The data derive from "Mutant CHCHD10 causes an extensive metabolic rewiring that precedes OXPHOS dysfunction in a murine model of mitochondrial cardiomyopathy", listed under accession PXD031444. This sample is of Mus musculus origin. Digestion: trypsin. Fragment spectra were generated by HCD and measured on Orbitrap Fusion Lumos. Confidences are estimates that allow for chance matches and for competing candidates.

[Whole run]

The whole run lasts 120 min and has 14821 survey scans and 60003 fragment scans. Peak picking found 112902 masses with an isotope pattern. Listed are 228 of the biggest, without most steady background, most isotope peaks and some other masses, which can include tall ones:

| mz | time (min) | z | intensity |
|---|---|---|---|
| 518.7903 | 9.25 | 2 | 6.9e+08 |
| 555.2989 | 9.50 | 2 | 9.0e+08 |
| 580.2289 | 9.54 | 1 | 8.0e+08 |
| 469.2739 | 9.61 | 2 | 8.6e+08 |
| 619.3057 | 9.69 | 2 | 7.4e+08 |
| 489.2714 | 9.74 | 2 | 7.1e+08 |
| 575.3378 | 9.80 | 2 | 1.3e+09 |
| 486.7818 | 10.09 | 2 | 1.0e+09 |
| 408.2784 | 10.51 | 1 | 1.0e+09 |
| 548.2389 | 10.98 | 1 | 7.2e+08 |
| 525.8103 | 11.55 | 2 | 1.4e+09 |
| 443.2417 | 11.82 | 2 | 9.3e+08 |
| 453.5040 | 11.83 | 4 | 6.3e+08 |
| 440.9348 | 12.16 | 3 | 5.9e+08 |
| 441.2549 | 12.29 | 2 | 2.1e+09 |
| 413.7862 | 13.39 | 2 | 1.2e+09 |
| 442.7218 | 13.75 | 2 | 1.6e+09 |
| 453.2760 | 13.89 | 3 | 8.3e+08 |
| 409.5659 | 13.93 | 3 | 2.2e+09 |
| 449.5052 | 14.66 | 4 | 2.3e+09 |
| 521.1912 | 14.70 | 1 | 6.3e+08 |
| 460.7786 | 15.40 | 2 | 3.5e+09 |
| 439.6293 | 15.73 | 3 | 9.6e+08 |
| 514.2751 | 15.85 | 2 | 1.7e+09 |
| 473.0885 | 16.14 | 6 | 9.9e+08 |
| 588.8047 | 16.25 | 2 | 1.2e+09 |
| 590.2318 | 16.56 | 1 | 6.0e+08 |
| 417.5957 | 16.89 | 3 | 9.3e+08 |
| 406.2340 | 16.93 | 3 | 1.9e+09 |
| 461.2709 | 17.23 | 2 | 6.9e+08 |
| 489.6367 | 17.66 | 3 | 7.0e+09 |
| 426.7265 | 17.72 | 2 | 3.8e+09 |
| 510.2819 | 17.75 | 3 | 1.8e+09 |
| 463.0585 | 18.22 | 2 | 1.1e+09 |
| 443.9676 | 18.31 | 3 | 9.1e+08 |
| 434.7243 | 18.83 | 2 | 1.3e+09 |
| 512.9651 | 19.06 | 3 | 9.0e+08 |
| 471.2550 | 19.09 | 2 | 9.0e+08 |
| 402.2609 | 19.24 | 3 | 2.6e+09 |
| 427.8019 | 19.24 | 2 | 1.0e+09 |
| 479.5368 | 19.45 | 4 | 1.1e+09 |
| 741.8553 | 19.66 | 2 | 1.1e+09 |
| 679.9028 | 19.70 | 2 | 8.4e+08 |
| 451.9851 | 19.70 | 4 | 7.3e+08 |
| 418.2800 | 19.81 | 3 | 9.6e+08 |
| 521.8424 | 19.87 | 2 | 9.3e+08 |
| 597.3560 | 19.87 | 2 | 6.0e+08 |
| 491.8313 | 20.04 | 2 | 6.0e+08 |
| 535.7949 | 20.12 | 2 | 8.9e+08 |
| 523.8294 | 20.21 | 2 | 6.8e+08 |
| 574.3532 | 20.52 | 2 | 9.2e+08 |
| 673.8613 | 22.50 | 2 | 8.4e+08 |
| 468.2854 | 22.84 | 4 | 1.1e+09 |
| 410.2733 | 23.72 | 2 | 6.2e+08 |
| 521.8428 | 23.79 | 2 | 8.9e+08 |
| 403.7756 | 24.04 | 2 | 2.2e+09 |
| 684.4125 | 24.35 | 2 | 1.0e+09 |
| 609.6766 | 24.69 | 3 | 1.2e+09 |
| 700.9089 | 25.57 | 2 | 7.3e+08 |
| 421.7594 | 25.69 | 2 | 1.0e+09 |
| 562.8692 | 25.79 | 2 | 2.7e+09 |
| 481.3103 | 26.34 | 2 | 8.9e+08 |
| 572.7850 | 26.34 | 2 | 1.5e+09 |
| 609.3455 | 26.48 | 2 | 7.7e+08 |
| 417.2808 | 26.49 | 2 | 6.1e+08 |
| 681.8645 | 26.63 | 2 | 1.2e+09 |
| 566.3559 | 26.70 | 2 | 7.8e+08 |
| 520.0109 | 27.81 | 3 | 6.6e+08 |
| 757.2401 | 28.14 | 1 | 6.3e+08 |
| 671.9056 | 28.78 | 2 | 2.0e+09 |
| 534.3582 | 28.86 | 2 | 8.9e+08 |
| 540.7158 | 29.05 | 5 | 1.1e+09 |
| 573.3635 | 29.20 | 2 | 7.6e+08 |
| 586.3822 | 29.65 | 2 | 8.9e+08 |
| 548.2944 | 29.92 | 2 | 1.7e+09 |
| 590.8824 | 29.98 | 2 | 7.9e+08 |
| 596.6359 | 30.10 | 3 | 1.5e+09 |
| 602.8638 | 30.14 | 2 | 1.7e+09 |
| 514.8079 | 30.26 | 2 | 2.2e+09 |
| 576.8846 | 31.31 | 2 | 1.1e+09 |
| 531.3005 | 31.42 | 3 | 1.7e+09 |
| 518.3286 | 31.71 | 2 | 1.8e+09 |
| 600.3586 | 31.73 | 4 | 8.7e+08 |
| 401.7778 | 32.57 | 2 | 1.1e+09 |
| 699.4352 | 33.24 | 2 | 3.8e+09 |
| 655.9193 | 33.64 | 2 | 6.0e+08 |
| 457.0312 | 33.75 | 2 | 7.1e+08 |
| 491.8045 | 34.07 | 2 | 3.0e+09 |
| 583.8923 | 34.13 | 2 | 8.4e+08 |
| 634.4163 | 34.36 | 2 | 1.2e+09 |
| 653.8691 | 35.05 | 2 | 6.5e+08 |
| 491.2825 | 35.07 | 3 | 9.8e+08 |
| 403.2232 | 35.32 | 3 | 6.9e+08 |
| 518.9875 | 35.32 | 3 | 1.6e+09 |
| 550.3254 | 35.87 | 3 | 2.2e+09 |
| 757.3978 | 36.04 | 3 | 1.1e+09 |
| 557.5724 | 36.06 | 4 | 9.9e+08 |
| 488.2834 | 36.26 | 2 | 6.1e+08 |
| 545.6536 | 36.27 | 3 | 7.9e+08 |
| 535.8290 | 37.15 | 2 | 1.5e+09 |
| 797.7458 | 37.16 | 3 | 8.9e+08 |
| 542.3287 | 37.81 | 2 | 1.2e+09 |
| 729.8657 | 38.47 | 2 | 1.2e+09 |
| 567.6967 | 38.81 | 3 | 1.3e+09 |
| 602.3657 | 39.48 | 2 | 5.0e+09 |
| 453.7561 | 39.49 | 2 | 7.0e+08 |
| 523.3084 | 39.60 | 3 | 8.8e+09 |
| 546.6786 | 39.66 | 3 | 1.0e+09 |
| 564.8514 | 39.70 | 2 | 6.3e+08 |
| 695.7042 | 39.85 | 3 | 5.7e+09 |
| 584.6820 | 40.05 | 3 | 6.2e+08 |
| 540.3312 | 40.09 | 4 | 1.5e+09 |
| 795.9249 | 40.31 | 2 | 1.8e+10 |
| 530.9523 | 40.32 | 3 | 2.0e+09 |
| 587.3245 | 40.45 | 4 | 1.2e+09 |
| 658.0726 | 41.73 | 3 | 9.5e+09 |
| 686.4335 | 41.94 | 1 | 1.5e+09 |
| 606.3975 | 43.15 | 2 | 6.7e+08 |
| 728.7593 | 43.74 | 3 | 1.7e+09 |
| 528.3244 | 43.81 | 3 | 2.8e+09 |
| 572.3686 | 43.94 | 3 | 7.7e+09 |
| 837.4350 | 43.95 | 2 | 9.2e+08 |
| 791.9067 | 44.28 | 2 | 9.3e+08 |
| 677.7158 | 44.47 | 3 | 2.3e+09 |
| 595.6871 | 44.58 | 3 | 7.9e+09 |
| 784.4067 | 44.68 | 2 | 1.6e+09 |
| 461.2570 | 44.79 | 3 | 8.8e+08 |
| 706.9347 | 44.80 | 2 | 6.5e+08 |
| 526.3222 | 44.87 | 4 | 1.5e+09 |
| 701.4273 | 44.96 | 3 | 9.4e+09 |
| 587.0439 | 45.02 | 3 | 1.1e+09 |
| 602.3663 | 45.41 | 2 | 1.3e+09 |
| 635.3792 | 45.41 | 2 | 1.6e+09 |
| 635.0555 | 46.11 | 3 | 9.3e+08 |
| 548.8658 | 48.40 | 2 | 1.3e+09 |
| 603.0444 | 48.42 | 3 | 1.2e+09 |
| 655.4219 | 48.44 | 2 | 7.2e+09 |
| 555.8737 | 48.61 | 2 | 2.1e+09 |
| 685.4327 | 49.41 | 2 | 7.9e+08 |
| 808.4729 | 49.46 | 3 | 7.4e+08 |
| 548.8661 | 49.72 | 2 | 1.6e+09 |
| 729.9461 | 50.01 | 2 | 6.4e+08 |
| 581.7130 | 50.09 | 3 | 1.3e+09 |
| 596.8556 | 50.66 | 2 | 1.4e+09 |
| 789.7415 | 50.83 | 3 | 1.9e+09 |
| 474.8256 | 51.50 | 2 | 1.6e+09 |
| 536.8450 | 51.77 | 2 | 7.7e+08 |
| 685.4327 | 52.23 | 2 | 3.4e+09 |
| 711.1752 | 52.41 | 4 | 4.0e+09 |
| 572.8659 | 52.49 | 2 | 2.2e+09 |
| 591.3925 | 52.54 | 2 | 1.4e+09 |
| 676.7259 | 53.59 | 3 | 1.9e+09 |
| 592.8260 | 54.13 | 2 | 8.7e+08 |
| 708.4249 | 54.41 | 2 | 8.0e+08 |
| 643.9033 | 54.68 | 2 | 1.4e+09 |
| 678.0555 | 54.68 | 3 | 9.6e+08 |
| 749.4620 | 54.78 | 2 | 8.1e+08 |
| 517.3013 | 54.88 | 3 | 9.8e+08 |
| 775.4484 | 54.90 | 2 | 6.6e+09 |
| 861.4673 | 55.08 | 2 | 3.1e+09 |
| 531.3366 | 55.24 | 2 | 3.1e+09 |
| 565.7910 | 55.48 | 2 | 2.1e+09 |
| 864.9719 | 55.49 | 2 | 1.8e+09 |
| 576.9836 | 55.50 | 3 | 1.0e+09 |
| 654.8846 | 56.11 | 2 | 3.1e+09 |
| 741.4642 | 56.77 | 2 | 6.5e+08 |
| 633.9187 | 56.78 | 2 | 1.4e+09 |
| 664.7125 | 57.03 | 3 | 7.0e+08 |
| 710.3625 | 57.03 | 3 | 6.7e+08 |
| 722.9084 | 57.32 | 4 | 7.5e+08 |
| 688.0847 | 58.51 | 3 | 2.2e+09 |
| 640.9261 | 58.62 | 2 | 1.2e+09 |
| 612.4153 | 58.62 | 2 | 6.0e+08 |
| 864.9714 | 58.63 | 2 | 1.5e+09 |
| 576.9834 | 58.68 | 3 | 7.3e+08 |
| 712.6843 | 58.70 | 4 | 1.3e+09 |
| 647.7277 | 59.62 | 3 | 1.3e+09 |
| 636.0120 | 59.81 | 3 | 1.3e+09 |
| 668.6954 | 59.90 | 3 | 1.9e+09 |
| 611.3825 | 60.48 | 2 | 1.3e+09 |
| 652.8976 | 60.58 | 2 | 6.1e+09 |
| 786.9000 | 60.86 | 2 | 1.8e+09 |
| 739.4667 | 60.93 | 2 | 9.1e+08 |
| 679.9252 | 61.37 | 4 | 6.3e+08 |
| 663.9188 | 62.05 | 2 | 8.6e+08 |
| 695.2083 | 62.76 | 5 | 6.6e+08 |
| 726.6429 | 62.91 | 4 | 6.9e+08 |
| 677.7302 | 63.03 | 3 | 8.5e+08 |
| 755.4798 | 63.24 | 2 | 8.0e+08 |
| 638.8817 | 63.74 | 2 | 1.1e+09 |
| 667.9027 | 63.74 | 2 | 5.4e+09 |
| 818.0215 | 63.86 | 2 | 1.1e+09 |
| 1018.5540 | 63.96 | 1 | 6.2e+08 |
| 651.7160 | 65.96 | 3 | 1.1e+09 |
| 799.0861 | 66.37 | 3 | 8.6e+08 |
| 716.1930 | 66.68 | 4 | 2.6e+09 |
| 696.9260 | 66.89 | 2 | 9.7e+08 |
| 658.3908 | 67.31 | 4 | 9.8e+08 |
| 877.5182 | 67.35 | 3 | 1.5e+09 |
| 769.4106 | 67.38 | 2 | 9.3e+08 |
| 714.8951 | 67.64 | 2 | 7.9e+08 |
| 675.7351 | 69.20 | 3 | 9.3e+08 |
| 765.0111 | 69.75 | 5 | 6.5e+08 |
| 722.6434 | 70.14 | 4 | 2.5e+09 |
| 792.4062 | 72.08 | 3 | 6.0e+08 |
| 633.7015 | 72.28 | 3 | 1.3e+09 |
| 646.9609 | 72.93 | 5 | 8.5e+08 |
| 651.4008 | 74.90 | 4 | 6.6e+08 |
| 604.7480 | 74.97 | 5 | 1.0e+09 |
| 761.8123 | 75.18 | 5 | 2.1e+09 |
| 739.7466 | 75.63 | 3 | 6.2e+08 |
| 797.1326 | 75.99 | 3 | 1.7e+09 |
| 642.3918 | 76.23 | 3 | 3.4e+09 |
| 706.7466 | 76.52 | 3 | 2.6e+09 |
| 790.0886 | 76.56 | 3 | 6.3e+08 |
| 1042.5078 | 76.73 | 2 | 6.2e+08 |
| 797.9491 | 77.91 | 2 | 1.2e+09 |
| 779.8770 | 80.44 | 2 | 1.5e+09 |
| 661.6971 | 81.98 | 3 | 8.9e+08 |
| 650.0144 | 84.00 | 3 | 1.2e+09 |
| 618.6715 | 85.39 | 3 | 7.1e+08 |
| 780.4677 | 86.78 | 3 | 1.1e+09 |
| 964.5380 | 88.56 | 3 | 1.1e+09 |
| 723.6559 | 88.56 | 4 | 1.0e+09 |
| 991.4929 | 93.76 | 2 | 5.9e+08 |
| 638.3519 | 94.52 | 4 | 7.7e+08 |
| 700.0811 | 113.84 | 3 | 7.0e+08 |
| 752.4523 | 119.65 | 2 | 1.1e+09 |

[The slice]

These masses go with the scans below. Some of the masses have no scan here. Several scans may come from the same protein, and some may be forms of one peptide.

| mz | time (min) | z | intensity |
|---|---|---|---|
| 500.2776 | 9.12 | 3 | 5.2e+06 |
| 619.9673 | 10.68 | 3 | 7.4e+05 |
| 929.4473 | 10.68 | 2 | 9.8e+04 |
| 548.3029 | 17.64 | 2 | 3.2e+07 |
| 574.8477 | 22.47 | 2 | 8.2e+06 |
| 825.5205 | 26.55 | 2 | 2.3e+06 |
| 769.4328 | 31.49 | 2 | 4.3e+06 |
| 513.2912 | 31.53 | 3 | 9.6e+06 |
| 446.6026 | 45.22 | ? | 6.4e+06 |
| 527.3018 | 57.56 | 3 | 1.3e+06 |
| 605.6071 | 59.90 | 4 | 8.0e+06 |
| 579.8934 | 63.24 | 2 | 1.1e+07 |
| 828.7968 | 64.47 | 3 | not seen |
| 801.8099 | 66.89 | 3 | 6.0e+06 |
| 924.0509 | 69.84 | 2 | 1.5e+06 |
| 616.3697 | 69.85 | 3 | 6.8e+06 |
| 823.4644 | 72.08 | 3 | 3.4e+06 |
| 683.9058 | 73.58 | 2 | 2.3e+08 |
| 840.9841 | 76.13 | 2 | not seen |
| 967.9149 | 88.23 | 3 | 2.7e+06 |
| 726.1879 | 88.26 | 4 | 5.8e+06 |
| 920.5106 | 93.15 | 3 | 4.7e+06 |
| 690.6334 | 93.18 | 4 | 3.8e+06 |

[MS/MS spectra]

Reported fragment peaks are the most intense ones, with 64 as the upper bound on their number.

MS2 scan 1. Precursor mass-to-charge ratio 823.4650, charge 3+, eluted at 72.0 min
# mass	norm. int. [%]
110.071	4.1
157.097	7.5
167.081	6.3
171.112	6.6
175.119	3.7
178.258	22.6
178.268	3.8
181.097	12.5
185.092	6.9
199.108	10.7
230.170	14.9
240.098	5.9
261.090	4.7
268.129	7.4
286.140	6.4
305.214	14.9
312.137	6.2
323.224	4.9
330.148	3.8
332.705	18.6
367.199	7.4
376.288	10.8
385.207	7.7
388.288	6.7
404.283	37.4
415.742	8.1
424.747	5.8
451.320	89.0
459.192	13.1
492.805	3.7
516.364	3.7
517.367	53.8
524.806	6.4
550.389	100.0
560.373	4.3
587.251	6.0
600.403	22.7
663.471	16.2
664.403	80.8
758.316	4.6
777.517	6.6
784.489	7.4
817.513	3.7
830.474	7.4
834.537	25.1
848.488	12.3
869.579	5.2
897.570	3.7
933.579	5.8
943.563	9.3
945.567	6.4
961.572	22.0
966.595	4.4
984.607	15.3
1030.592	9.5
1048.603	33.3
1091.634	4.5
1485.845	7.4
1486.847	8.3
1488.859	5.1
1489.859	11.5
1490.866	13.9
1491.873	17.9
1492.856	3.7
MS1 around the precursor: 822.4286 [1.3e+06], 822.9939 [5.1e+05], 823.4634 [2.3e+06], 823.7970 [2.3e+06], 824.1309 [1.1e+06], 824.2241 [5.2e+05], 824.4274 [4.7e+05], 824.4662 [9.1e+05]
Annotated peaks: 451.320 = y1, 550.389 = y2, 663.471 = y3, 777.517 = y4, 834.537 = y5, 1091.634 = y7, 404.283 = b1, 517.367 = b2, 664.403 = b3, 848.488 = b5, 961.572 = b6, 1048.603 = b7, 817.513 = y5-NH3, 945.567 = y6-NH3, 600.403 = b3-CH4SO, 784.489 = b5-CH4SO, 830.474 = b5-H2O, 897.570 = b6-CH4SO, 943.563 = b6-H2O, 984.607 = b7-CH4SO, 1030.592 = b7-H2O, 376.288 = a1, 933.579 = a6, 157.097 = internal-PS-CO, 167.081 = internal-PS-H2O, 171.112 = internal-PT-CO, 181.097 = internal-PT-H2O, 185.092 = internal-PS, 199.108 = internal-PT, 261.090 = internal-ME, 268.129 = internal-SPT-H2O, 286.140 = internal-SPT, 312.137 = internal-PTM-H2O, 330.148 = internal-PTM, 385.207 = internal-PSLS, 459.192 = internal-PTME, 587.251 = internal-PTMEQ, 305.214 = cleaved tag
Assignment: (+304.21)-VLM(+15.99)PSLSPTMEQGNIVK(+304.21)
Probability: 99%
Source protein: Pyruvate dehydrogenase protein X component, mitochondrial (Pdhx, Q8BKZ9)

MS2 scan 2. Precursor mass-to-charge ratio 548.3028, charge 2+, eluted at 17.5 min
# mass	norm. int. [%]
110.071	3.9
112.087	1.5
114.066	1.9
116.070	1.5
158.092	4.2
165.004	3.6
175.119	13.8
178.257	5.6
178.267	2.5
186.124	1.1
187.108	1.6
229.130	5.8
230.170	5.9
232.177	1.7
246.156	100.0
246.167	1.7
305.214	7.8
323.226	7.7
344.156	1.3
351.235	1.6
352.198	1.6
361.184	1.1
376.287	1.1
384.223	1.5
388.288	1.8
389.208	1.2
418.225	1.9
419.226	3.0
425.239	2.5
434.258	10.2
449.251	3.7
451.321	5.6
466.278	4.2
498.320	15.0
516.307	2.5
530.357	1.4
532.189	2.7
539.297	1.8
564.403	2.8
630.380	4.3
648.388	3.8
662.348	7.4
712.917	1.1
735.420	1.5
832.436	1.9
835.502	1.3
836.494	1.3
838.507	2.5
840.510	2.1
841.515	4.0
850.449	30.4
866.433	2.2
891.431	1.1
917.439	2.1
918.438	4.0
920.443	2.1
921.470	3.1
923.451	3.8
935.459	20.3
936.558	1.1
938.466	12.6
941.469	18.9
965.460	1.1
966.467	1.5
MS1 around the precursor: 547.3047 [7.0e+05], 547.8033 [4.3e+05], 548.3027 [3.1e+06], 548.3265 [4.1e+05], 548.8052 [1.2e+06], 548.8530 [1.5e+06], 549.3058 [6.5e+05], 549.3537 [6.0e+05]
Annotated peaks: 175.119 = y1, 246.156 = y2, 361.184 = y3, 662.348 = y6, 434.258 = b1, 648.388 = b3, 735.420 = b4, 850.449 = b5, 158.092 = y1-NH3, 229.130 = y2-NH3, 344.156 = y3-NH3, 630.380 = b3-H2O, 832.436 = b5-H2O, 539.297 = precursor-H2O^2, 112.087 = imm(R-NH3), 305.214 = cleaved tag
Assignment: (+304.21)-ELTSDAR
Probability: 95%
Source protein: LIM and senescent cell antigen-like-containing domain protein 2 (Lims2, Q91XD2)

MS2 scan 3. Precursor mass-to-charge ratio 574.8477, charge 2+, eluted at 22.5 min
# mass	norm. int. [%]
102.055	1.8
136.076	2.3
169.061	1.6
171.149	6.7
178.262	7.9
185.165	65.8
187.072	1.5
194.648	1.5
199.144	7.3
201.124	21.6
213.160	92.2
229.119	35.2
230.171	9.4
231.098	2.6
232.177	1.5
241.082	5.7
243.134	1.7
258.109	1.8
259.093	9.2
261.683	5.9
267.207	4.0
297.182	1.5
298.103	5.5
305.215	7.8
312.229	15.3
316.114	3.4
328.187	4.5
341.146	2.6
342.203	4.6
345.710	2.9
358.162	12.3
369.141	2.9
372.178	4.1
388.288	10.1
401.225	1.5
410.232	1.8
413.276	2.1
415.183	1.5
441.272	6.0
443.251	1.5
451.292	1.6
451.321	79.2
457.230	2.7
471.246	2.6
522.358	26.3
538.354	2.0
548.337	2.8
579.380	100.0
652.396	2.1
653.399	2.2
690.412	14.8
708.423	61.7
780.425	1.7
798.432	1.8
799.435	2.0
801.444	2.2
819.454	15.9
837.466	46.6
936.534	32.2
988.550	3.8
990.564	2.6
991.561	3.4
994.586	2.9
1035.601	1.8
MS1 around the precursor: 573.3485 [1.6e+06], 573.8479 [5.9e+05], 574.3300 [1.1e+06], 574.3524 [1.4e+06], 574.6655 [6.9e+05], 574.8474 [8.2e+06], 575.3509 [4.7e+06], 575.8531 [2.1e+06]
Annotated peaks: 451.321 = y1, 522.358 = y2, 579.380 = y3, 708.423 = y4, 837.466 = y5, 936.534 = y6, 1035.601 = y7, 213.160 = b2, 312.229 = b3, 441.272 = b4, 690.412 = y4-H2O, 345.710 = y4-H2O^2, 819.454 = y5-H2O, 410.232 = y5-H2O^2, 185.165 = a2, 413.276 = a4, 169.061 = internal-EG-H2O, 171.149 = internal-VV-CO, 187.072 = internal-EG, 199.144 = internal-VV, 201.124 = internal-VE-CO, 229.119 = internal-VE, 231.098 = internal-EE-CO, 241.082 = internal-EE-H2O, 258.109 = internal-EGA, 259.093 = internal-EE, 298.103 = internal-EEG-H2O, 316.114 = internal-EEG, 328.187 = internal-VVE, 358.162 = internal-VEE, 415.183 = internal-VEEG, 457.230 = internal-VVEE, 102.055 = imm(E), 305.215 = cleaved tag
Assignment: IVVEEGAK(+304.21)
Probability: 99%
Source protein: Pyruvate dehydrogenase protein X component, mitochondrial (Pdhx, Q8BKZ9)

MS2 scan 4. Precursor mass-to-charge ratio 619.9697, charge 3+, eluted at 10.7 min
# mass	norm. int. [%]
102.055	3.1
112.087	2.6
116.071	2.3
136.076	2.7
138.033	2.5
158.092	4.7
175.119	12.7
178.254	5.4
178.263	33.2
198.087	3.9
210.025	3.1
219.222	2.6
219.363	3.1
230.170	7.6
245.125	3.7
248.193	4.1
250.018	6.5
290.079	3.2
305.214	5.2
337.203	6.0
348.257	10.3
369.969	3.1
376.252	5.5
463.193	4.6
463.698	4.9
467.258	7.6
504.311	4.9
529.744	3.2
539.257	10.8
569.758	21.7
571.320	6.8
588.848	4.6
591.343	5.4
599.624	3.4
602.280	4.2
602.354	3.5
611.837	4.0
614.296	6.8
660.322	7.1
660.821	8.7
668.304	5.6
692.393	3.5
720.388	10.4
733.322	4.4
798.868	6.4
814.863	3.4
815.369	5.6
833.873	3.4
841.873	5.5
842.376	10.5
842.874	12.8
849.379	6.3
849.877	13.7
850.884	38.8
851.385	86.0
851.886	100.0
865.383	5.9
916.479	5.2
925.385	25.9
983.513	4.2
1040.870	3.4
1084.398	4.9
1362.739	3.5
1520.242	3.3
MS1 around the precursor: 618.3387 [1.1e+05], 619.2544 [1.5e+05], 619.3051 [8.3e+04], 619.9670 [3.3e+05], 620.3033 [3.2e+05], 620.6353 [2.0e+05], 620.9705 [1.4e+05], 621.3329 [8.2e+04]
Annotated peaks: 175.119 = y1, 539.257 = y4, 668.304 = y5, 925.385 = y7, 463.193 = y7^2, 569.758 = y9^2, 376.252 = b1, 504.311 = b2, 591.343 = b3, 720.388 = b4, 467.258 = b6^2, 660.322 = b9^2, 798.868 = b11^2, 158.092 = y1-NH3, 245.125 = y2-NH3, 916.479 = b6-NH3, 833.873 = b12-NH3^2, 348.257 = a1, 692.393 = a4, 614.296 = precursor-NH3^3, 102.055 = imm(E), 112.087 = imm(R-NH3), 136.076 = imm(Y), 305.214 = cleaved tag, 463.698 = y7^2 M+1, 660.821 = b9^2 M+1
Assignment: (+304.21)-AQSEGRPC(+57.02)EYNSR
Probability: 99%
Source protein: CCN family member 1 (Ccn1, P18406)

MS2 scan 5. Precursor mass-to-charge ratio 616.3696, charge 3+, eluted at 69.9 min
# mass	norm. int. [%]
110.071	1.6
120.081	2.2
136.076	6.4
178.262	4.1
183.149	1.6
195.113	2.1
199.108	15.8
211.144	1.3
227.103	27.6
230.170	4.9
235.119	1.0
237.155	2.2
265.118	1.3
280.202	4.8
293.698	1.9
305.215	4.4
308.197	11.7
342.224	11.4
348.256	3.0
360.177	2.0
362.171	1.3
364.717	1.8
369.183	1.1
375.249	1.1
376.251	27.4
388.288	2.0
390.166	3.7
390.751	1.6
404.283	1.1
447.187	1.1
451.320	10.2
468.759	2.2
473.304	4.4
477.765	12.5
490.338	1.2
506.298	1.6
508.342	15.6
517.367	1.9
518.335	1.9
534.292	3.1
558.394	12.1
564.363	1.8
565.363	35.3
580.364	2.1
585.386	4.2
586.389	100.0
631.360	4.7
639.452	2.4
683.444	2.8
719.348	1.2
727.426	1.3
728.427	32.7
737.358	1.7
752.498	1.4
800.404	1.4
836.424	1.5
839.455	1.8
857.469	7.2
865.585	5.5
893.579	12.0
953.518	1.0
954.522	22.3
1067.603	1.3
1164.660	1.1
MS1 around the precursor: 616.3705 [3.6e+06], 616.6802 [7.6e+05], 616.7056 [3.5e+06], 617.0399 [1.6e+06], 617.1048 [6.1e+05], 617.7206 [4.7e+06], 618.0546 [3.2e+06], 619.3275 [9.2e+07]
Annotated peaks: 451.320 = y1, 508.342 = y2, 565.363 = y3, 728.427 = y4, 364.717 = y4^2, 857.469 = y5, 954.522 = y6, 477.765 = y6^2, 1067.603 = y7, 1164.660 = y8, 631.360 = y9^2, 376.251 = b1, 473.304 = b2, 586.389 = b3, 683.444 = b4, 893.579 = b6, 839.455 = y5-H2O, 468.759 = y6-H2O^2, 727.426 = y11-H2O^2, 348.256 = a1, 558.394 = a3, 865.585 = a6, 183.149 = internal-PL-CO, 195.113 = internal-PP, 199.108 = internal-PE-CO, 211.144 = internal-PL, 227.103 = internal-PE, 308.197 = internal-PLP, 390.166 = internal-PEY, 447.187 = internal-PEYG, 518.335 = internal-PLPPL, 534.292 = internal-PPLPE, 136.076 = imm(Y), 305.215 = cleaved tag
Assignment: (+304.21)-APLPPLPEYGGK(+304.21)
Probability: 99%
Source protein: ATP synthase peripheral stalk subunit b, mitochondrial (Atp5pb, Q9CQQ7)

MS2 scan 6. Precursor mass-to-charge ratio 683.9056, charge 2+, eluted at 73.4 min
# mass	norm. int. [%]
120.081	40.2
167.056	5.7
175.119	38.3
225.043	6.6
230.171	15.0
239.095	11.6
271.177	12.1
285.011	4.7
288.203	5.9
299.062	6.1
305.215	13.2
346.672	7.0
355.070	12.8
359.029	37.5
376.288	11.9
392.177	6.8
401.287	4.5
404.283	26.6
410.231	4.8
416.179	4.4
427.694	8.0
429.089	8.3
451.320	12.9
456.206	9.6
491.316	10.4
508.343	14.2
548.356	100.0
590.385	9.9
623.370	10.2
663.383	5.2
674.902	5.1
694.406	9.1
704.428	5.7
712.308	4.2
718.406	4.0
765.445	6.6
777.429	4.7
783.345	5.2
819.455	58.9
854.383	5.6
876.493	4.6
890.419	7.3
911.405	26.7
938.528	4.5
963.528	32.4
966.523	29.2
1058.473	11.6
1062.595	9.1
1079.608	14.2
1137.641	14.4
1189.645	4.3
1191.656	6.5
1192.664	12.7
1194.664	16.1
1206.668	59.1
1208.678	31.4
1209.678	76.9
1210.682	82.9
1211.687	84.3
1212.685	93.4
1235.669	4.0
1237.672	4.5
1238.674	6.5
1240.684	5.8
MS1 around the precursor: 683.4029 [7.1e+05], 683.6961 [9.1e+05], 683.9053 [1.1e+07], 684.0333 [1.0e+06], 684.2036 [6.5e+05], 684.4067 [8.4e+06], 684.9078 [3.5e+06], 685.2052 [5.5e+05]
Annotated peaks: 175.119 = y1, 288.203 = y2, 401.287 = y3, 548.356 = y4, 663.383 = y5, 777.429 = y6, 876.493 = y7, 963.528 = y8, 404.283 = b1, 491.316 = b2, 590.385 = b3, 704.428 = b4, 819.455 = b5, 966.523 = b6, 1079.608 = b7, 271.177 = y2-NH3, 376.288 = a1, 938.528 = a6, 674.902 = precursor-H2O^2, 416.179 = internal-SVND, 120.081 = imm(F), 305.215 = cleaved tag
Assignment: (+304.21)-VSVNDFIIR
Probability: 99%
Source protein: Pyruvate dehydrogenase protein X component, mitochondrial (Pdhx, Q8BKZ9)

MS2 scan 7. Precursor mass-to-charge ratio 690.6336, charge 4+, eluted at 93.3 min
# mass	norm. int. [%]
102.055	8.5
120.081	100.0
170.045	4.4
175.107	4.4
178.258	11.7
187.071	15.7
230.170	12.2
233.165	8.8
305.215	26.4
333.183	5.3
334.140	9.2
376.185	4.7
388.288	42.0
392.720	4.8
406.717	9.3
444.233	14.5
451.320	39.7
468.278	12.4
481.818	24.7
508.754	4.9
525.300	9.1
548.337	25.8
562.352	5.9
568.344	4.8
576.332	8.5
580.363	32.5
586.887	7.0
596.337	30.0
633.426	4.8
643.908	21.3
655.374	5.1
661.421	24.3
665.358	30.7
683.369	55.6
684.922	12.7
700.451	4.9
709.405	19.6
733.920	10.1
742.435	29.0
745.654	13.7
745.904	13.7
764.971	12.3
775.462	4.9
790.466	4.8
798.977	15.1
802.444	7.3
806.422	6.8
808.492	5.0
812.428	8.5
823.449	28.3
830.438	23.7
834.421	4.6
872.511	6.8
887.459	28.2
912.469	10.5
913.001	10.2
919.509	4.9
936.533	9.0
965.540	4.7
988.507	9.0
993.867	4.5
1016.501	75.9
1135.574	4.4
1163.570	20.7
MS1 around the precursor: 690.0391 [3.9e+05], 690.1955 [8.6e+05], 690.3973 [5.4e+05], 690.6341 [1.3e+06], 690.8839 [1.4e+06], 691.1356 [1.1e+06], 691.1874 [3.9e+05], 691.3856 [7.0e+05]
Annotated peaks: 451.320 = y1, 580.363 = y2, 709.405 = y3, 823.449 = y4, 936.533 = y5, 684.922 = y6^2, 742.435 = y7^2, 798.977 = y8^2, 872.511 = y9^2, 965.540 = y11^2, 468.278 = b1, 525.300 = b2, 596.337 = b3, 683.369 = b4, 830.438 = b5, 887.459 = b6, 1016.501 = b7, 1163.570 = b8, 562.352 = y2-H2O, 806.422 = y4-NH3, 919.509 = y5-NH3, 733.920 = y7-NH3^2, 790.466 = y8-NH3^2, 665.358 = b4-H2O, 812.428 = b5-H2O, 568.344 = a3, 655.374 = a4, 802.444 = a5, 988.507 = a7, 1135.574 = a8, 187.071 = internal-GE, 334.140 = internal-FGE, 376.185 = internal-FID, 548.337 = internal-DK(+304.21), 661.421 = internal-IDK(+304.21), 775.462 = internal-DK(+304.21)LN, 808.492 = internal-FIDK(+304.21), 102.055 = imm(E), 120.081 = imm(F), 305.215 = cleaved tag
Assignment: (+304.21)-YGASFGEFIDK(+304.21)LNEEK(+304.21)
Probability: 99%
Source protein: ATP synthase peripheral stalk subunit b, mitochondrial (Atp5pb, Q9CQQ7)

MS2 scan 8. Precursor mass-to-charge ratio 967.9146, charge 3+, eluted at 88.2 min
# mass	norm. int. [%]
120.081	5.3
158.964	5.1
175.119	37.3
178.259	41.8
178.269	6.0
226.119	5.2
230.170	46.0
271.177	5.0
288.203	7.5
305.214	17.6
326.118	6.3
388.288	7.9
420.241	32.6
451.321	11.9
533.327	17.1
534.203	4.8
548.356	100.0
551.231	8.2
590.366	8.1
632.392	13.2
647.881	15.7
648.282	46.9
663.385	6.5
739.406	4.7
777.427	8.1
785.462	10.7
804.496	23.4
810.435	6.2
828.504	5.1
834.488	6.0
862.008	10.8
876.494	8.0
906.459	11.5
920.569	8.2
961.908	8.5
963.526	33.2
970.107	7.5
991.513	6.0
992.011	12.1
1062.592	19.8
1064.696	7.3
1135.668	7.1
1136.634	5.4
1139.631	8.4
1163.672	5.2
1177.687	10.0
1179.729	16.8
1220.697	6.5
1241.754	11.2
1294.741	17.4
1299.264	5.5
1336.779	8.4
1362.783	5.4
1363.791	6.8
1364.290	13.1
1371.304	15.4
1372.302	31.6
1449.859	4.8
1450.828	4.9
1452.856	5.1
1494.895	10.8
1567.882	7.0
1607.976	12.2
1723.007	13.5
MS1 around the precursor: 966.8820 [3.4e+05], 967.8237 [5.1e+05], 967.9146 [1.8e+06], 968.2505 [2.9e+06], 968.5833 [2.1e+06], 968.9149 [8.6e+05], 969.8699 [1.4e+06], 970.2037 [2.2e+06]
Compared with scan 6, this peptide measures about 1534.93 Da heavier. Shared peaks include that scan's y1, y2, y4, y5, y6, y7 and y8.
Annotated peaks: 175.119 = y1, 288.203 = y2, 548.356 = y4, 663.385 = y5, 777.427 = y6, 876.494 = y7, 963.526 = y8, 1062.592 = y9, 1494.895 = y10, 1607.976 = y11, 804.496 = y11^2, 1723.007 = y12, 862.008 = y12^2, 1135.668 = y14^2, 1241.754 = y16^2, 420.241 = b1, 533.327 = b2, 632.392 = b3, 1064.696 = b4, 1179.729 = b5, 590.366 = b5^2, 1294.741 = b6, 647.881 = b6^2, 920.569 = b8^2, 970.107 = b9^2, 1177.687 = b13^2, 271.177 = y2-NH3, 1299.264 = b15-NH3^2, 961.908 = precursor-H2O^3, 120.081 = imm(F), 305.214 = cleaved tag
Assignment: (+304.21)-DLVK(+304.21)DDIK(+304.21)VSVNDFIIR
Probability: 99%
Source protein: Pyruvate dehydrogenase protein X component, mitochondrial (Pdhx, Q8BKZ9)

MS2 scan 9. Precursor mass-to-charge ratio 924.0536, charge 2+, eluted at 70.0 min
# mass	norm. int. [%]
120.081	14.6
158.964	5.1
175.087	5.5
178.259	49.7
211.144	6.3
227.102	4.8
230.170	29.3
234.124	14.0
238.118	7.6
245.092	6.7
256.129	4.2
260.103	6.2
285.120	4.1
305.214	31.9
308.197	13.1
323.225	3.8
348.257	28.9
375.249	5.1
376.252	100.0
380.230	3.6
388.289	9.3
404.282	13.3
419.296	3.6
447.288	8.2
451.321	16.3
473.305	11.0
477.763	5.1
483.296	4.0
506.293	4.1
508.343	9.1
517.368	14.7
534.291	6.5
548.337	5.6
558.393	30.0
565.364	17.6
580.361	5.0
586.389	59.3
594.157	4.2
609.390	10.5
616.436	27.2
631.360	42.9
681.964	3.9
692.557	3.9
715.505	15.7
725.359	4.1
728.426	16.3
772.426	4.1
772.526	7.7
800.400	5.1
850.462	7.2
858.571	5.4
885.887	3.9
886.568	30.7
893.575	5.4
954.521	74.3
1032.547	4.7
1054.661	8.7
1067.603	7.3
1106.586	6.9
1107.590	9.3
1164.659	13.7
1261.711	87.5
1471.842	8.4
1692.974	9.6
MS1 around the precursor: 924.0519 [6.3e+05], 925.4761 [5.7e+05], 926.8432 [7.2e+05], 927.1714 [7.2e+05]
The same neutral mass as scan 5, in a different charge state and at about the same time. Recurring here: scan 5's y2, y3, y4, y6, y6^2, y7, y8 and y9^2.
Annotated peaks: 451.321 = y1, 508.343 = y2, 565.364 = y3, 728.426 = y4, 954.521 = y6, 477.763 = y6^2, 1067.603 = y7, 1164.659 = y8, 1261.711 = y9, 631.360 = y9^2, 1471.842 = y11, 376.252 = b1, 473.305 = b2, 586.389 = b3, 893.575 = b6, 548.337 = y3-NH3, 348.257 = a1, 558.393 = a3, 211.144 = internal-PL, 227.102 = internal-PE, 308.197 = internal-PLP, 534.291 = internal-PPLPE, 305.214 = cleaved tag
Assignment: (+304.21)-APLPPLPEYGGK(+304.21)
Probability: 99%
Source protein: ATP synthase peripheral stalk subunit b, mitochondrial (Atp5pb, Q9CQQ7)

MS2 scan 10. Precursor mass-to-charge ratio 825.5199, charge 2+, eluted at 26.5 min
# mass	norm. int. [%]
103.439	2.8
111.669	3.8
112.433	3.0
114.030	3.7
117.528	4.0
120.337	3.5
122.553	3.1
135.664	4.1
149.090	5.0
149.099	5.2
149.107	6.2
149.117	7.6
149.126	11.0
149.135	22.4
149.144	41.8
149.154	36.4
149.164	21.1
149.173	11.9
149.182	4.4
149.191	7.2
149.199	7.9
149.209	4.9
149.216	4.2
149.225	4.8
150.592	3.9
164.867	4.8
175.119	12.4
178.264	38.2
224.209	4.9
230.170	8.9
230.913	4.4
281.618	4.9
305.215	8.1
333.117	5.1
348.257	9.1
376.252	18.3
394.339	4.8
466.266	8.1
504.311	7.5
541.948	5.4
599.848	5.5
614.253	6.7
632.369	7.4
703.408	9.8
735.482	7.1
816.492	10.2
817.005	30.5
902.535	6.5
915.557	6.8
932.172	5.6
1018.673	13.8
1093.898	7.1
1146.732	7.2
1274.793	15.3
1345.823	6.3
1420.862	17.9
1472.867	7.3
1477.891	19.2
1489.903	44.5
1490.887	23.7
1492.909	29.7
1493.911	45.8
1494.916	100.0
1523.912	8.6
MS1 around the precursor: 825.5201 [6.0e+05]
Annotated peaks: 175.119 = y1, 735.482 = y3, 1018.673 = y6, 1146.732 = y7, 1274.793 = y8, 376.252 = b1, 504.311 = b2, 632.369 = b3, 703.408 = b4, 816.492 = b5, 915.557 = b6, 348.257 = a1, 817.005 = precursor-NH3^2, 305.215 = cleaved tag
Assignment: (+304.21)-AQQALVQK(+304.21)R
Probability: 99%
Source protein: ATP synthase peripheral stalk subunit b, mitochondrial (Atp5pb, Q9CQQ7)

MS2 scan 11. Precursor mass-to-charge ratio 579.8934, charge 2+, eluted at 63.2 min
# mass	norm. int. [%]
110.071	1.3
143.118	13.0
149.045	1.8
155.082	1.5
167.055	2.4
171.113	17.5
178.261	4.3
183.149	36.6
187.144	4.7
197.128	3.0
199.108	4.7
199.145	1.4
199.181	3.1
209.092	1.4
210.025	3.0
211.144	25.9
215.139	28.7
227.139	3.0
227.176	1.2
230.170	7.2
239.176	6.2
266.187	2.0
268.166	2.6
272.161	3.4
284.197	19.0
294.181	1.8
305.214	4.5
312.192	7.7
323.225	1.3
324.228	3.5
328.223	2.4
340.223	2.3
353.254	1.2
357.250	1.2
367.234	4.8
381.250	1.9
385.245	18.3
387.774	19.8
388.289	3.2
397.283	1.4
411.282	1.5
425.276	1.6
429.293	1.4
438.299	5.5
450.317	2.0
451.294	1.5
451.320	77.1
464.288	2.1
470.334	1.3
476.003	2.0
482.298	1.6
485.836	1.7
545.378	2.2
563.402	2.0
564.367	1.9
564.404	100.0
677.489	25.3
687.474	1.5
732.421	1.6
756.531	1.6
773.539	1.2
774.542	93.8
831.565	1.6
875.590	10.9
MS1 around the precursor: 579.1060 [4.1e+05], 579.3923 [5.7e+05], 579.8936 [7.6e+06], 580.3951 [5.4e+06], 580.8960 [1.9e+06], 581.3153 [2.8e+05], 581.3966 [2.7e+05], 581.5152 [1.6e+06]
Annotated peaks: 451.320 = y1, 564.404 = y2, 677.489 = y3, 774.542 = y4, 387.774 = y4^2, 875.590 = y5, 438.299 = y5^2, 171.113 = b2, 284.197 = b3, 385.245 = b4, 482.298 = b5, 756.531 = y4-H2O, 429.293 = y5-H2O^2, 485.836 = y6-H2O^2, 266.187 = b3-H2O, 367.234 = b4-H2O, 464.288 = b5-H2O, 143.118 = a2, 357.250 = a4, 183.149 = internal-PI-CO, 187.144 = internal-IT-CO, 197.128 = internal-IT-H2O, 199.108 = internal-TP, 199.181 = internal-LI-CO, 211.144 = internal-PI, 215.139 = internal-IT, 227.176 = internal-LI, 294.181 = internal-ITP-H2O, 312.192 = internal-ITP, 324.228 = internal-PII, 328.223 = internal-LIT, 425.276 = internal-LITP, 305.214 = cleaved tag
Assignment: GLITPIIK(+304.21)
Probability: 99%
Source protein: Pyruvate dehydrogenase protein X component, mitochondrial (Pdhx, Q8BKZ9)

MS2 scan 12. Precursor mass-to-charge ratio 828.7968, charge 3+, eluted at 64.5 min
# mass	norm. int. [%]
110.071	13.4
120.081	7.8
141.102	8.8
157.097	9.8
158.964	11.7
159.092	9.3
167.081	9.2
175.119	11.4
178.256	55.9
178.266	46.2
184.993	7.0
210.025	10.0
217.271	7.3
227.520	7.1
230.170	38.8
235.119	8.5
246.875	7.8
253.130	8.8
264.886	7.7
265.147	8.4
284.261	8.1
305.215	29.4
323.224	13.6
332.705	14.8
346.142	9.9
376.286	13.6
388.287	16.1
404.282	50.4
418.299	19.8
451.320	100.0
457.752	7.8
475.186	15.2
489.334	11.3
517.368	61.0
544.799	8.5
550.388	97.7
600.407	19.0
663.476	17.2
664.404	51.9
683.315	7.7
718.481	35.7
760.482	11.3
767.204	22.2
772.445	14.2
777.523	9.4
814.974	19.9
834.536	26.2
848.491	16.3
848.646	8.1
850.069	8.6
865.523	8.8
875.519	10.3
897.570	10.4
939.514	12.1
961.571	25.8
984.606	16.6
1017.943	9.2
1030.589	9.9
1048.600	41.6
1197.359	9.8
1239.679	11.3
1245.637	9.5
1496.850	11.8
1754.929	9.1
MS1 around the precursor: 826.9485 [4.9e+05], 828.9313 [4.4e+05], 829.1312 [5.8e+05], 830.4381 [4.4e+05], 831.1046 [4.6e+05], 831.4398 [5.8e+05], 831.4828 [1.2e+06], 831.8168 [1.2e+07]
Relative to scan 1, this peptide measures about 16.00 Da heavier. The peaks in common include that scan's b5, b6, b7, y1, y2, y3, y4 and y5.
Annotated peaks: 451.320 = y1, 550.388 = y2, 663.476 = y3, 777.523 = y4, 834.536 = y5, 404.282 = b1, 517.368 = b2, 664.404 = b3, 848.491 = b5, 961.571 = b6, 1048.600 = b7, 760.482 = y4-NH3, 600.407 = b3-CH4SO, 897.570 = b6-CH4SO, 984.606 = b7-CH4SO, 1030.589 = b7-H2O, 376.286 = a1, 346.142 = internal-PTM(+15.99), 475.186 = internal-PTM(+15.99)E, 305.215 = cleaved tag
Assignment: (+304.21)-VLM(+15.99)PSLSPTM(+15.99)EQGNIVK(+304.21)
Probability: 99%
Source protein: Pyruvate dehydrogenase protein X component, mitochondrial (Pdhx, Q8BKZ9)

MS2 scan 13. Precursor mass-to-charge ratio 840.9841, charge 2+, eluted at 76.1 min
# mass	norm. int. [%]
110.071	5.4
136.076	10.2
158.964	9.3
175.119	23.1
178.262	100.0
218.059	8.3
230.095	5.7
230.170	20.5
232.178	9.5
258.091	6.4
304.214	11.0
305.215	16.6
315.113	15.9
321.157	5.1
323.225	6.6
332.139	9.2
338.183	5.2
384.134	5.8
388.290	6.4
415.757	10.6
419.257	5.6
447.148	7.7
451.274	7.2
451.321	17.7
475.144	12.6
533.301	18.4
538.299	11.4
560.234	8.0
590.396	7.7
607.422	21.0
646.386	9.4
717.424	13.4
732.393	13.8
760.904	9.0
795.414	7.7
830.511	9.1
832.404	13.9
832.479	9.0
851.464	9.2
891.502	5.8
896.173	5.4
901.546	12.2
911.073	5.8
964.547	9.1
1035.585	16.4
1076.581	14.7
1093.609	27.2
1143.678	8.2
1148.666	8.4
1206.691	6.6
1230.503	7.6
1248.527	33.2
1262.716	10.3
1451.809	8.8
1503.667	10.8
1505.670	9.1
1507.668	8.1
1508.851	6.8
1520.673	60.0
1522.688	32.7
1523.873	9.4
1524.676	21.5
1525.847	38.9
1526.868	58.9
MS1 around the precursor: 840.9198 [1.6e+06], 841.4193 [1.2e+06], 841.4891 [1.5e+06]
Annotated peaks: 175.119 = y1, 338.183 = y2, 538.299 = y4, 851.464 = y7, 964.547 = y8, 1035.585 = y9, 1148.666 = y10, 1262.716 = y11, 419.257 = b1, 533.301 = b2, 646.386 = b3, 717.424 = b4, 830.511 = b5, 901.546 = b6, 1143.678 = b8, 321.157 = y2-NH3, 832.479 = precursor-NH3^2, 136.076 = imm(Y), 305.215 = cleaved tag
Assignment: (+304.21)-NNIALALEVTYR
Probability: 99%
Source protein: ATP synthase peripheral stalk subunit b, mitochondrial (Atp5pb, Q9CQQ7)

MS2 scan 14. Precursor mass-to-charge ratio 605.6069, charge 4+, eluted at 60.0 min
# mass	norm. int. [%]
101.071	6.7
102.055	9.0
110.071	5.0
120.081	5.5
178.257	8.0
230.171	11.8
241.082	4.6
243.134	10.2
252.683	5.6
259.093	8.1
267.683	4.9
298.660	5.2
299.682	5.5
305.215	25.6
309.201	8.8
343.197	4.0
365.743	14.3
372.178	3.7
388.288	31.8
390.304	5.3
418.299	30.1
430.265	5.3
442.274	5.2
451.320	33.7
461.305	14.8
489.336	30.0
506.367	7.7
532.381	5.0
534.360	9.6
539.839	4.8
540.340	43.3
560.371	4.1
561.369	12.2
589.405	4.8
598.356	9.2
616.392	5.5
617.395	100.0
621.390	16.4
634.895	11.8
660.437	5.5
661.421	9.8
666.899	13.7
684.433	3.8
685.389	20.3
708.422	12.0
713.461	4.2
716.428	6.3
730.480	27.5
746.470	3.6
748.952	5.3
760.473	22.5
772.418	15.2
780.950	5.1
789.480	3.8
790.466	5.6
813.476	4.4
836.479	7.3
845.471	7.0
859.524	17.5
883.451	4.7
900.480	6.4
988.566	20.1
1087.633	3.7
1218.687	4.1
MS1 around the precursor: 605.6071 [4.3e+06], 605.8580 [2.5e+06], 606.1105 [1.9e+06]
Annotated peaks: 451.320 = y1, 598.356 = y2, 299.682 = y2^2, 685.389 = y3, 343.197 = y3^2, 772.418 = y4, 900.480 = y5, 666.899 = y6^2, 716.428 = y7^2, 780.950 = y8^2, 845.471 = y9^2, 418.299 = b1, 489.336 = b2, 617.395 = b3, 730.480 = b4, 859.524 = b5, 988.566 = b6, 1087.633 = b7, 760.473 = b8^2, 534.360 = y2-CH4SO, 267.683 = y2-CH4SO^2, 621.390 = y3-CH4SO, 708.422 = y4-CH4SO, 836.479 = y5-CH4SO, 883.451 = y5-NH3, 634.895 = y6-CH4SO^2, 684.433 = y7-CH4SO^2, 748.952 = y8-CH4SO^2, 813.476 = y9-CH4SO^2, 390.304 = a1, 589.405 = a3, 241.082 = internal-EE-H2O, 243.134 = internal-LE, 259.093 = internal-EE, 372.178 = internal-LEE, 532.381 = internal-VK(+304.21), 561.369 = internal-K(+304.21)Q, 660.437 = internal-VK(+304.21)Q, 661.421 = internal-EVK(+304.21), 789.480 = internal-EVK(+304.21)Q, 790.466 = internal-EEVK(+304.21), 101.071 = imm(Q), 102.055 = imm(E), 305.215 = cleaved tag
Assignment: (+304.21)-IAQLEEVK(+304.21)QSSM(+15.99)K(+304.21)
Probability: 99%
Source protein: ATP synthase peripheral stalk subunit b, mitochondrial (Atp5pb, Q9CQQ7)

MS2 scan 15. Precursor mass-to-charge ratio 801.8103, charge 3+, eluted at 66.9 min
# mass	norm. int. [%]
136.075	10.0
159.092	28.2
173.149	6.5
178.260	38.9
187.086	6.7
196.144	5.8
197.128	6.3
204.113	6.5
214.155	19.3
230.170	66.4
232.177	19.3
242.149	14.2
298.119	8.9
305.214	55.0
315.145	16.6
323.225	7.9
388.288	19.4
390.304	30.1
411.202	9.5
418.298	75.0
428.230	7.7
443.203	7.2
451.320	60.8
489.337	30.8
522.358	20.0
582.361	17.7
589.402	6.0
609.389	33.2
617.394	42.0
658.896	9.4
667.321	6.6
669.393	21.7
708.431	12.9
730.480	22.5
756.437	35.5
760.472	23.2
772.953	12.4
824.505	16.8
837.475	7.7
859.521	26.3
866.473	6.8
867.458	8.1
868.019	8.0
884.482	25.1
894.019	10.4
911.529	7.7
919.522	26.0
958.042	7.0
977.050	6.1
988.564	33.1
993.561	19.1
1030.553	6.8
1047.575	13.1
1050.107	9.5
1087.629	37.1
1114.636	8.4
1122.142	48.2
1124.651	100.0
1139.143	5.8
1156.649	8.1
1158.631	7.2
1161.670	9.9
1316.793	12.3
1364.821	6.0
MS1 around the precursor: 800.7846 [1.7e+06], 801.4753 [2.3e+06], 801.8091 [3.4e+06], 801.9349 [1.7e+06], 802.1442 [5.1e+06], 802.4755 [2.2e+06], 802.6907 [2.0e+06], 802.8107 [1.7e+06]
Against scan 14, this peptide measures about 15.99 Da lighter. Shared peaks include that scan's b2, b3, b4, b5, b6, b7, b8^2 and y1. Moved by the same mass, divided by the ion's charge: that scan's y2 to 582.361, y3 to 669.393, y5 to 884.482, y6^2 to 658.896, y7^2 to 708.431.
Annotated peaks: 451.320 = y1, 582.361 = y2, 669.393 = y3, 884.482 = y5, 1316.793 = y6, 658.896 = y6^2, 708.431 = y7^2, 772.953 = y8^2, 837.475 = y9^2, 894.019 = y10^2, 958.042 = y11^2, 993.561 = y12^2, 418.298 = b1, 489.337 = b2, 617.394 = b3, 730.480 = b4, 859.521 = b5, 988.564 = b6, 1087.629 = b7, 760.472 = b8^2, 824.505 = b9^2, 868.019 = b10^2, 911.529 = b11^2, 977.050 = b12^2, 866.473 = y5-H2O, 867.458 = y5-NH3, 390.304 = a1, 589.402 = a3, 214.155 = internal-QL-CO, 242.149 = internal-QL, 305.214 = cleaved tag
Assignment: (+304.21)-IAQLEEVK(+304.21)QSSMK(+304.21)
Probability: 99%
Source protein: ATP synthase peripheral stalk subunit b, mitochondrial (Atp5pb, Q9CQQ7)

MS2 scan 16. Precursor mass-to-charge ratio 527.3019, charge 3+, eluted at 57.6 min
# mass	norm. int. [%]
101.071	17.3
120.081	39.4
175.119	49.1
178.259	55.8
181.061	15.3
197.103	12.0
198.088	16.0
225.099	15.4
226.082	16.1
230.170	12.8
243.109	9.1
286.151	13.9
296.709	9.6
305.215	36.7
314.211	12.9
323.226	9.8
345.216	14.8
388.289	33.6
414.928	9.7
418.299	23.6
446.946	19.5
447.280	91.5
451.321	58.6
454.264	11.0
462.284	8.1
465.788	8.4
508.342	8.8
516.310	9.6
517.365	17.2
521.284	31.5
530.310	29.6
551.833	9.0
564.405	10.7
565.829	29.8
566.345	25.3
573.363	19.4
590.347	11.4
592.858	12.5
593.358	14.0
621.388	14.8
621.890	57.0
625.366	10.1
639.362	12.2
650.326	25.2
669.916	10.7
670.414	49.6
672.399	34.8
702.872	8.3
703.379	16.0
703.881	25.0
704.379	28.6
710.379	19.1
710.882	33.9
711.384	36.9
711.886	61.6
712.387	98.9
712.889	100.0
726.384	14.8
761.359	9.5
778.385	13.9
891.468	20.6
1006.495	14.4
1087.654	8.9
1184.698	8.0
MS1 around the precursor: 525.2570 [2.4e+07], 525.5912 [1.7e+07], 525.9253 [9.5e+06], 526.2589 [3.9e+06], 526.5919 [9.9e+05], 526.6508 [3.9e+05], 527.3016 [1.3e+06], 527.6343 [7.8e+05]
Annotated peaks: 175.119 = y1, 521.284 = y4, 650.326 = y5, 778.385 = y6, 891.468 = y7, 1006.495 = y8, 418.299 = b1, 345.216 = b3^2, 465.788 = b5^2, 530.310 = b6^2, 565.829 = b7^2, 639.362 = b8^2, 286.151 = y2-NH3, 761.359 = y6-NH3, 672.399 = b3-NH3, 101.071 = imm(Q), 120.081 = imm(F), 305.215 = cleaved tag
Assignment: (+304.21)-LRDLQEAFQR
Probability: 99%
Source protein: Charged multivesicular body protein 7 (Chmp7, Q8R1T1)

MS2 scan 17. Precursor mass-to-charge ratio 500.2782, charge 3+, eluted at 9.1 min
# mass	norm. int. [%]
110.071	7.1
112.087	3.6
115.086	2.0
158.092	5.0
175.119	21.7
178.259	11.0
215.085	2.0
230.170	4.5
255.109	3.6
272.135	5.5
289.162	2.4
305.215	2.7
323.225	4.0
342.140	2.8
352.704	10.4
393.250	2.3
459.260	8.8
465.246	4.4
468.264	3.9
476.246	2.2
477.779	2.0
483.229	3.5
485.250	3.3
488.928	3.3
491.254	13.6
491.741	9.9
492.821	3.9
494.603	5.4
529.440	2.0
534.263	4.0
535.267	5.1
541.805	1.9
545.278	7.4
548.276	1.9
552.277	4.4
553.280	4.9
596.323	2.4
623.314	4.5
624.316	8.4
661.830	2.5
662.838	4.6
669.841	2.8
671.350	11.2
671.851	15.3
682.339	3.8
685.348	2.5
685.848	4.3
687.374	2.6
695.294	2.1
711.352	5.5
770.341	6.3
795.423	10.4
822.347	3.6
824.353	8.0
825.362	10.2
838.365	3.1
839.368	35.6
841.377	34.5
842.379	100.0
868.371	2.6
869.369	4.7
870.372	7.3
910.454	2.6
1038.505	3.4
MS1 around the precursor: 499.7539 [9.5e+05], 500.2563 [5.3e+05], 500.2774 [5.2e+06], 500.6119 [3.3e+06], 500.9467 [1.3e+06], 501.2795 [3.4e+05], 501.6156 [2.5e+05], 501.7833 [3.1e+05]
Annotated peaks: 175.119 = y1, 289.162 = y2, 545.278 = y4, 682.339 = y5, 795.423 = y6, 910.454 = y7, 1038.505 = y8, 352.704 = b3^2, 477.779 = b5^2, 541.805 = b6^2, 158.092 = y1-NH3, 272.135 = y2-NH3, 687.374 = b3-NH3, 494.603 = precursor-NH3^3, 110.071 = imm(H), 112.087 = imm(R-NH3), 305.215 = cleaved tag
Assignment: (+304.21)-RQDLHQQNR
Probability: 99%
Source protein: Epithelial membrane protein 2 (Emp2, O88662)

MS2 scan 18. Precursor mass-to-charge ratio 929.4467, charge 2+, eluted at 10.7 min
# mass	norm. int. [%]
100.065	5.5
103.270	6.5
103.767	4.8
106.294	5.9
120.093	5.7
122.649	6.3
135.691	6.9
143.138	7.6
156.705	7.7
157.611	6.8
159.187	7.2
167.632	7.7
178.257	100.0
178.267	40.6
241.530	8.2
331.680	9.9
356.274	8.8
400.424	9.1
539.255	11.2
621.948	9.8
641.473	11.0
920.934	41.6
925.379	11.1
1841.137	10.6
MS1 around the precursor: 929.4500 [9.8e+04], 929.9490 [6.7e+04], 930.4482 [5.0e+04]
Annotated peaks: 539.255 = y4, 925.379 = y7, 920.934 = precursor-NH3^2
Assignment: (+304.21)-AQSEGRPC(+57.02)EYNSR
Probability: 60%
Source protein: CCN family member 1 (Ccn1, P18406), if the peptide is right

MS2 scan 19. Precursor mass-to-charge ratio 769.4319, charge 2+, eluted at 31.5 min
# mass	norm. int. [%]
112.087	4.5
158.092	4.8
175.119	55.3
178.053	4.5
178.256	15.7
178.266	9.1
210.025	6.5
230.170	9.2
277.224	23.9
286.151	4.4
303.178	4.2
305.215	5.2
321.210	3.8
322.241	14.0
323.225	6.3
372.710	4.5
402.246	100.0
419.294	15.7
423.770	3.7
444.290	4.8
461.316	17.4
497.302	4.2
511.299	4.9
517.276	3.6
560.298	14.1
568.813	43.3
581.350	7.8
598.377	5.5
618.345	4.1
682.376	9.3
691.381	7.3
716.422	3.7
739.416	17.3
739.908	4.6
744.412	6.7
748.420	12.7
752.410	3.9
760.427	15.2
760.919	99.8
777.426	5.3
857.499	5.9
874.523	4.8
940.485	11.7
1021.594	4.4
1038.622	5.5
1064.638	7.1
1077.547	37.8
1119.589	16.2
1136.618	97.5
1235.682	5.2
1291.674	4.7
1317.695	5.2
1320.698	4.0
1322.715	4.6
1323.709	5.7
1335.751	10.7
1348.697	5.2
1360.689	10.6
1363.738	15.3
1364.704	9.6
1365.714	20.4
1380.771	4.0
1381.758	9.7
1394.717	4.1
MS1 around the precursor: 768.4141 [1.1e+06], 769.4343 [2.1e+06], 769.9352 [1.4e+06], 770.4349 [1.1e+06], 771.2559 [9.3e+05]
Annotated peaks: 175.119 = y1, 303.178 = y2, 402.246 = y3, 517.276 = y4, 777.426 = y6, 940.485 = y7, 1077.547 = y8, 461.316 = b1, 598.377 = b2, 874.523 = b4, 1021.594 = b5, 511.299 = b5^2, 1136.618 = b6, 568.813 = b6^2, 1235.682 = b7, 618.345 = b7^2, 1363.738 = b8, 682.376 = b8^2, 158.092 = y1-NH3, 286.151 = y2-NH3, 581.350 = b2-NH3, 744.412 = b3-NH3, 857.499 = b4-NH3, 1119.589 = b6-NH3, 560.298 = b6-NH3^2, 1335.751 = a8, 760.427 = precursor-H2O^2, 760.919 = precursor-NH3^2, 112.087 = imm(R-NH3), 305.215 = cleaved tag
Assignment: (+304.21)-RHYLFDVQR
Probability: 99%
Source protein: ATP synthase peripheral stalk subunit b, mitochondrial (Atp5pb, Q9CQQ7)

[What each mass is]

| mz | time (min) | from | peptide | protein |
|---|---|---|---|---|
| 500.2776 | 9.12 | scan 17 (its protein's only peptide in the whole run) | (+304.21)-RQDLHQQNR | Emp2 (rests on one peptide) |
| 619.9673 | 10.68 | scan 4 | (+304.21)-AQSEGRPC(+57.02)EYNSR | Ccn1 |
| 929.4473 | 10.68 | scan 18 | (+304.21)-AQSEGRPC(+57.02)EYNSR (uncertain) | Ccn1, if the peptide is right |
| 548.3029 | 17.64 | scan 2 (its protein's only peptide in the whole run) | (+304.21)-ELTSDAR | Lims2 (rests on one peptide) |
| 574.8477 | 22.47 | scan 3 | IVVEEGAK(+304.21) | Pdhx |
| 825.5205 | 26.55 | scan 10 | (+304.21)-AQQALVQK(+304.21)R | Atp5pb |
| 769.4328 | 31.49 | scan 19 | (+304.21)-RHYLFDVQR | Atp5pb |
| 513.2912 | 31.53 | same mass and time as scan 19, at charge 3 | (+304.21)-RHYLFDVQR | Atp5pb |
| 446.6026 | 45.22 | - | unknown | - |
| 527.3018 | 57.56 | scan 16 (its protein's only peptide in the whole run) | (+304.21)-LRDLQEAFQR | Chmp7 (rests on one peptide) |
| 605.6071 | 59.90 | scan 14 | (+304.21)-IAQLEEVK(+304.21)QSSM(+15.99)K(+304.21) | Atp5pb |
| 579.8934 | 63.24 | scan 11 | GLITPIIK(+304.21) | Pdhx |
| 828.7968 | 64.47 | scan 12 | (+304.21)-VLM(+15.99)PSLSPTM(+15.99)EQGNIVK(+304.21) | Pdhx |
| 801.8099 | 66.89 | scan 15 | (+304.21)-IAQLEEVK(+304.21)QSSMK(+304.21) | Atp5pb |
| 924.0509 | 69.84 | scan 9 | (+304.21)-APLPPLPEYGGK(+304.21) | Atp5pb |
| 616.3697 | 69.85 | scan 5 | (+304.21)-APLPPLPEYGGK(+304.21) | Atp5pb |
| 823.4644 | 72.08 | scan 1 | (+304.21)-VLM(+15.99)PSLSPTMEQGNIVK(+304.21) | Pdhx |
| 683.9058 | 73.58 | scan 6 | (+304.21)-VSVNDFIIR | Pdhx |
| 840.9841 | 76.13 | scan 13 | (+304.21)-NNIALALEVTYR | Atp5pb |
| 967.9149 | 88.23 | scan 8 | (+304.21)-DLVK(+304.21)DDIK(+304.21)VSVNDFIIR | Pdhx |
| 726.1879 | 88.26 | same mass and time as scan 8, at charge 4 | (+304.21)-DLVK(+304.21)DDIK(+304.21)VSVNDFIIR | Pdhx |
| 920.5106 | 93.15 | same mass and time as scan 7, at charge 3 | (+304.21)-YGASFGEFIDK(+304.21)LNEEK(+304.21) | Atp5pb |
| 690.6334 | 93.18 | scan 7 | (+304.21)-YGASFGEFIDK(+304.21)LNEEK(+304.21) | Atp5pb |

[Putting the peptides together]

- Scans 1, 3, 6, 8, 11 and 12: 5 peptides of Pyruvate dehydrogenase protein X component, mitochondrial (Pdhx, Q8BKZ9). These scans cover residues 59-75, 113-120, 318-334 and 372-379 of its 501 residues.
- Scans 5, 7, 9, 10, 13, 14, 15 and 19: 6 peptides of ATP synthase peripheral stalk subunit b, mitochondrial (Atp5pb, Q9CQQ7). These scans cover residues 42-53, 116-144 and 155-183 of its 256 residues.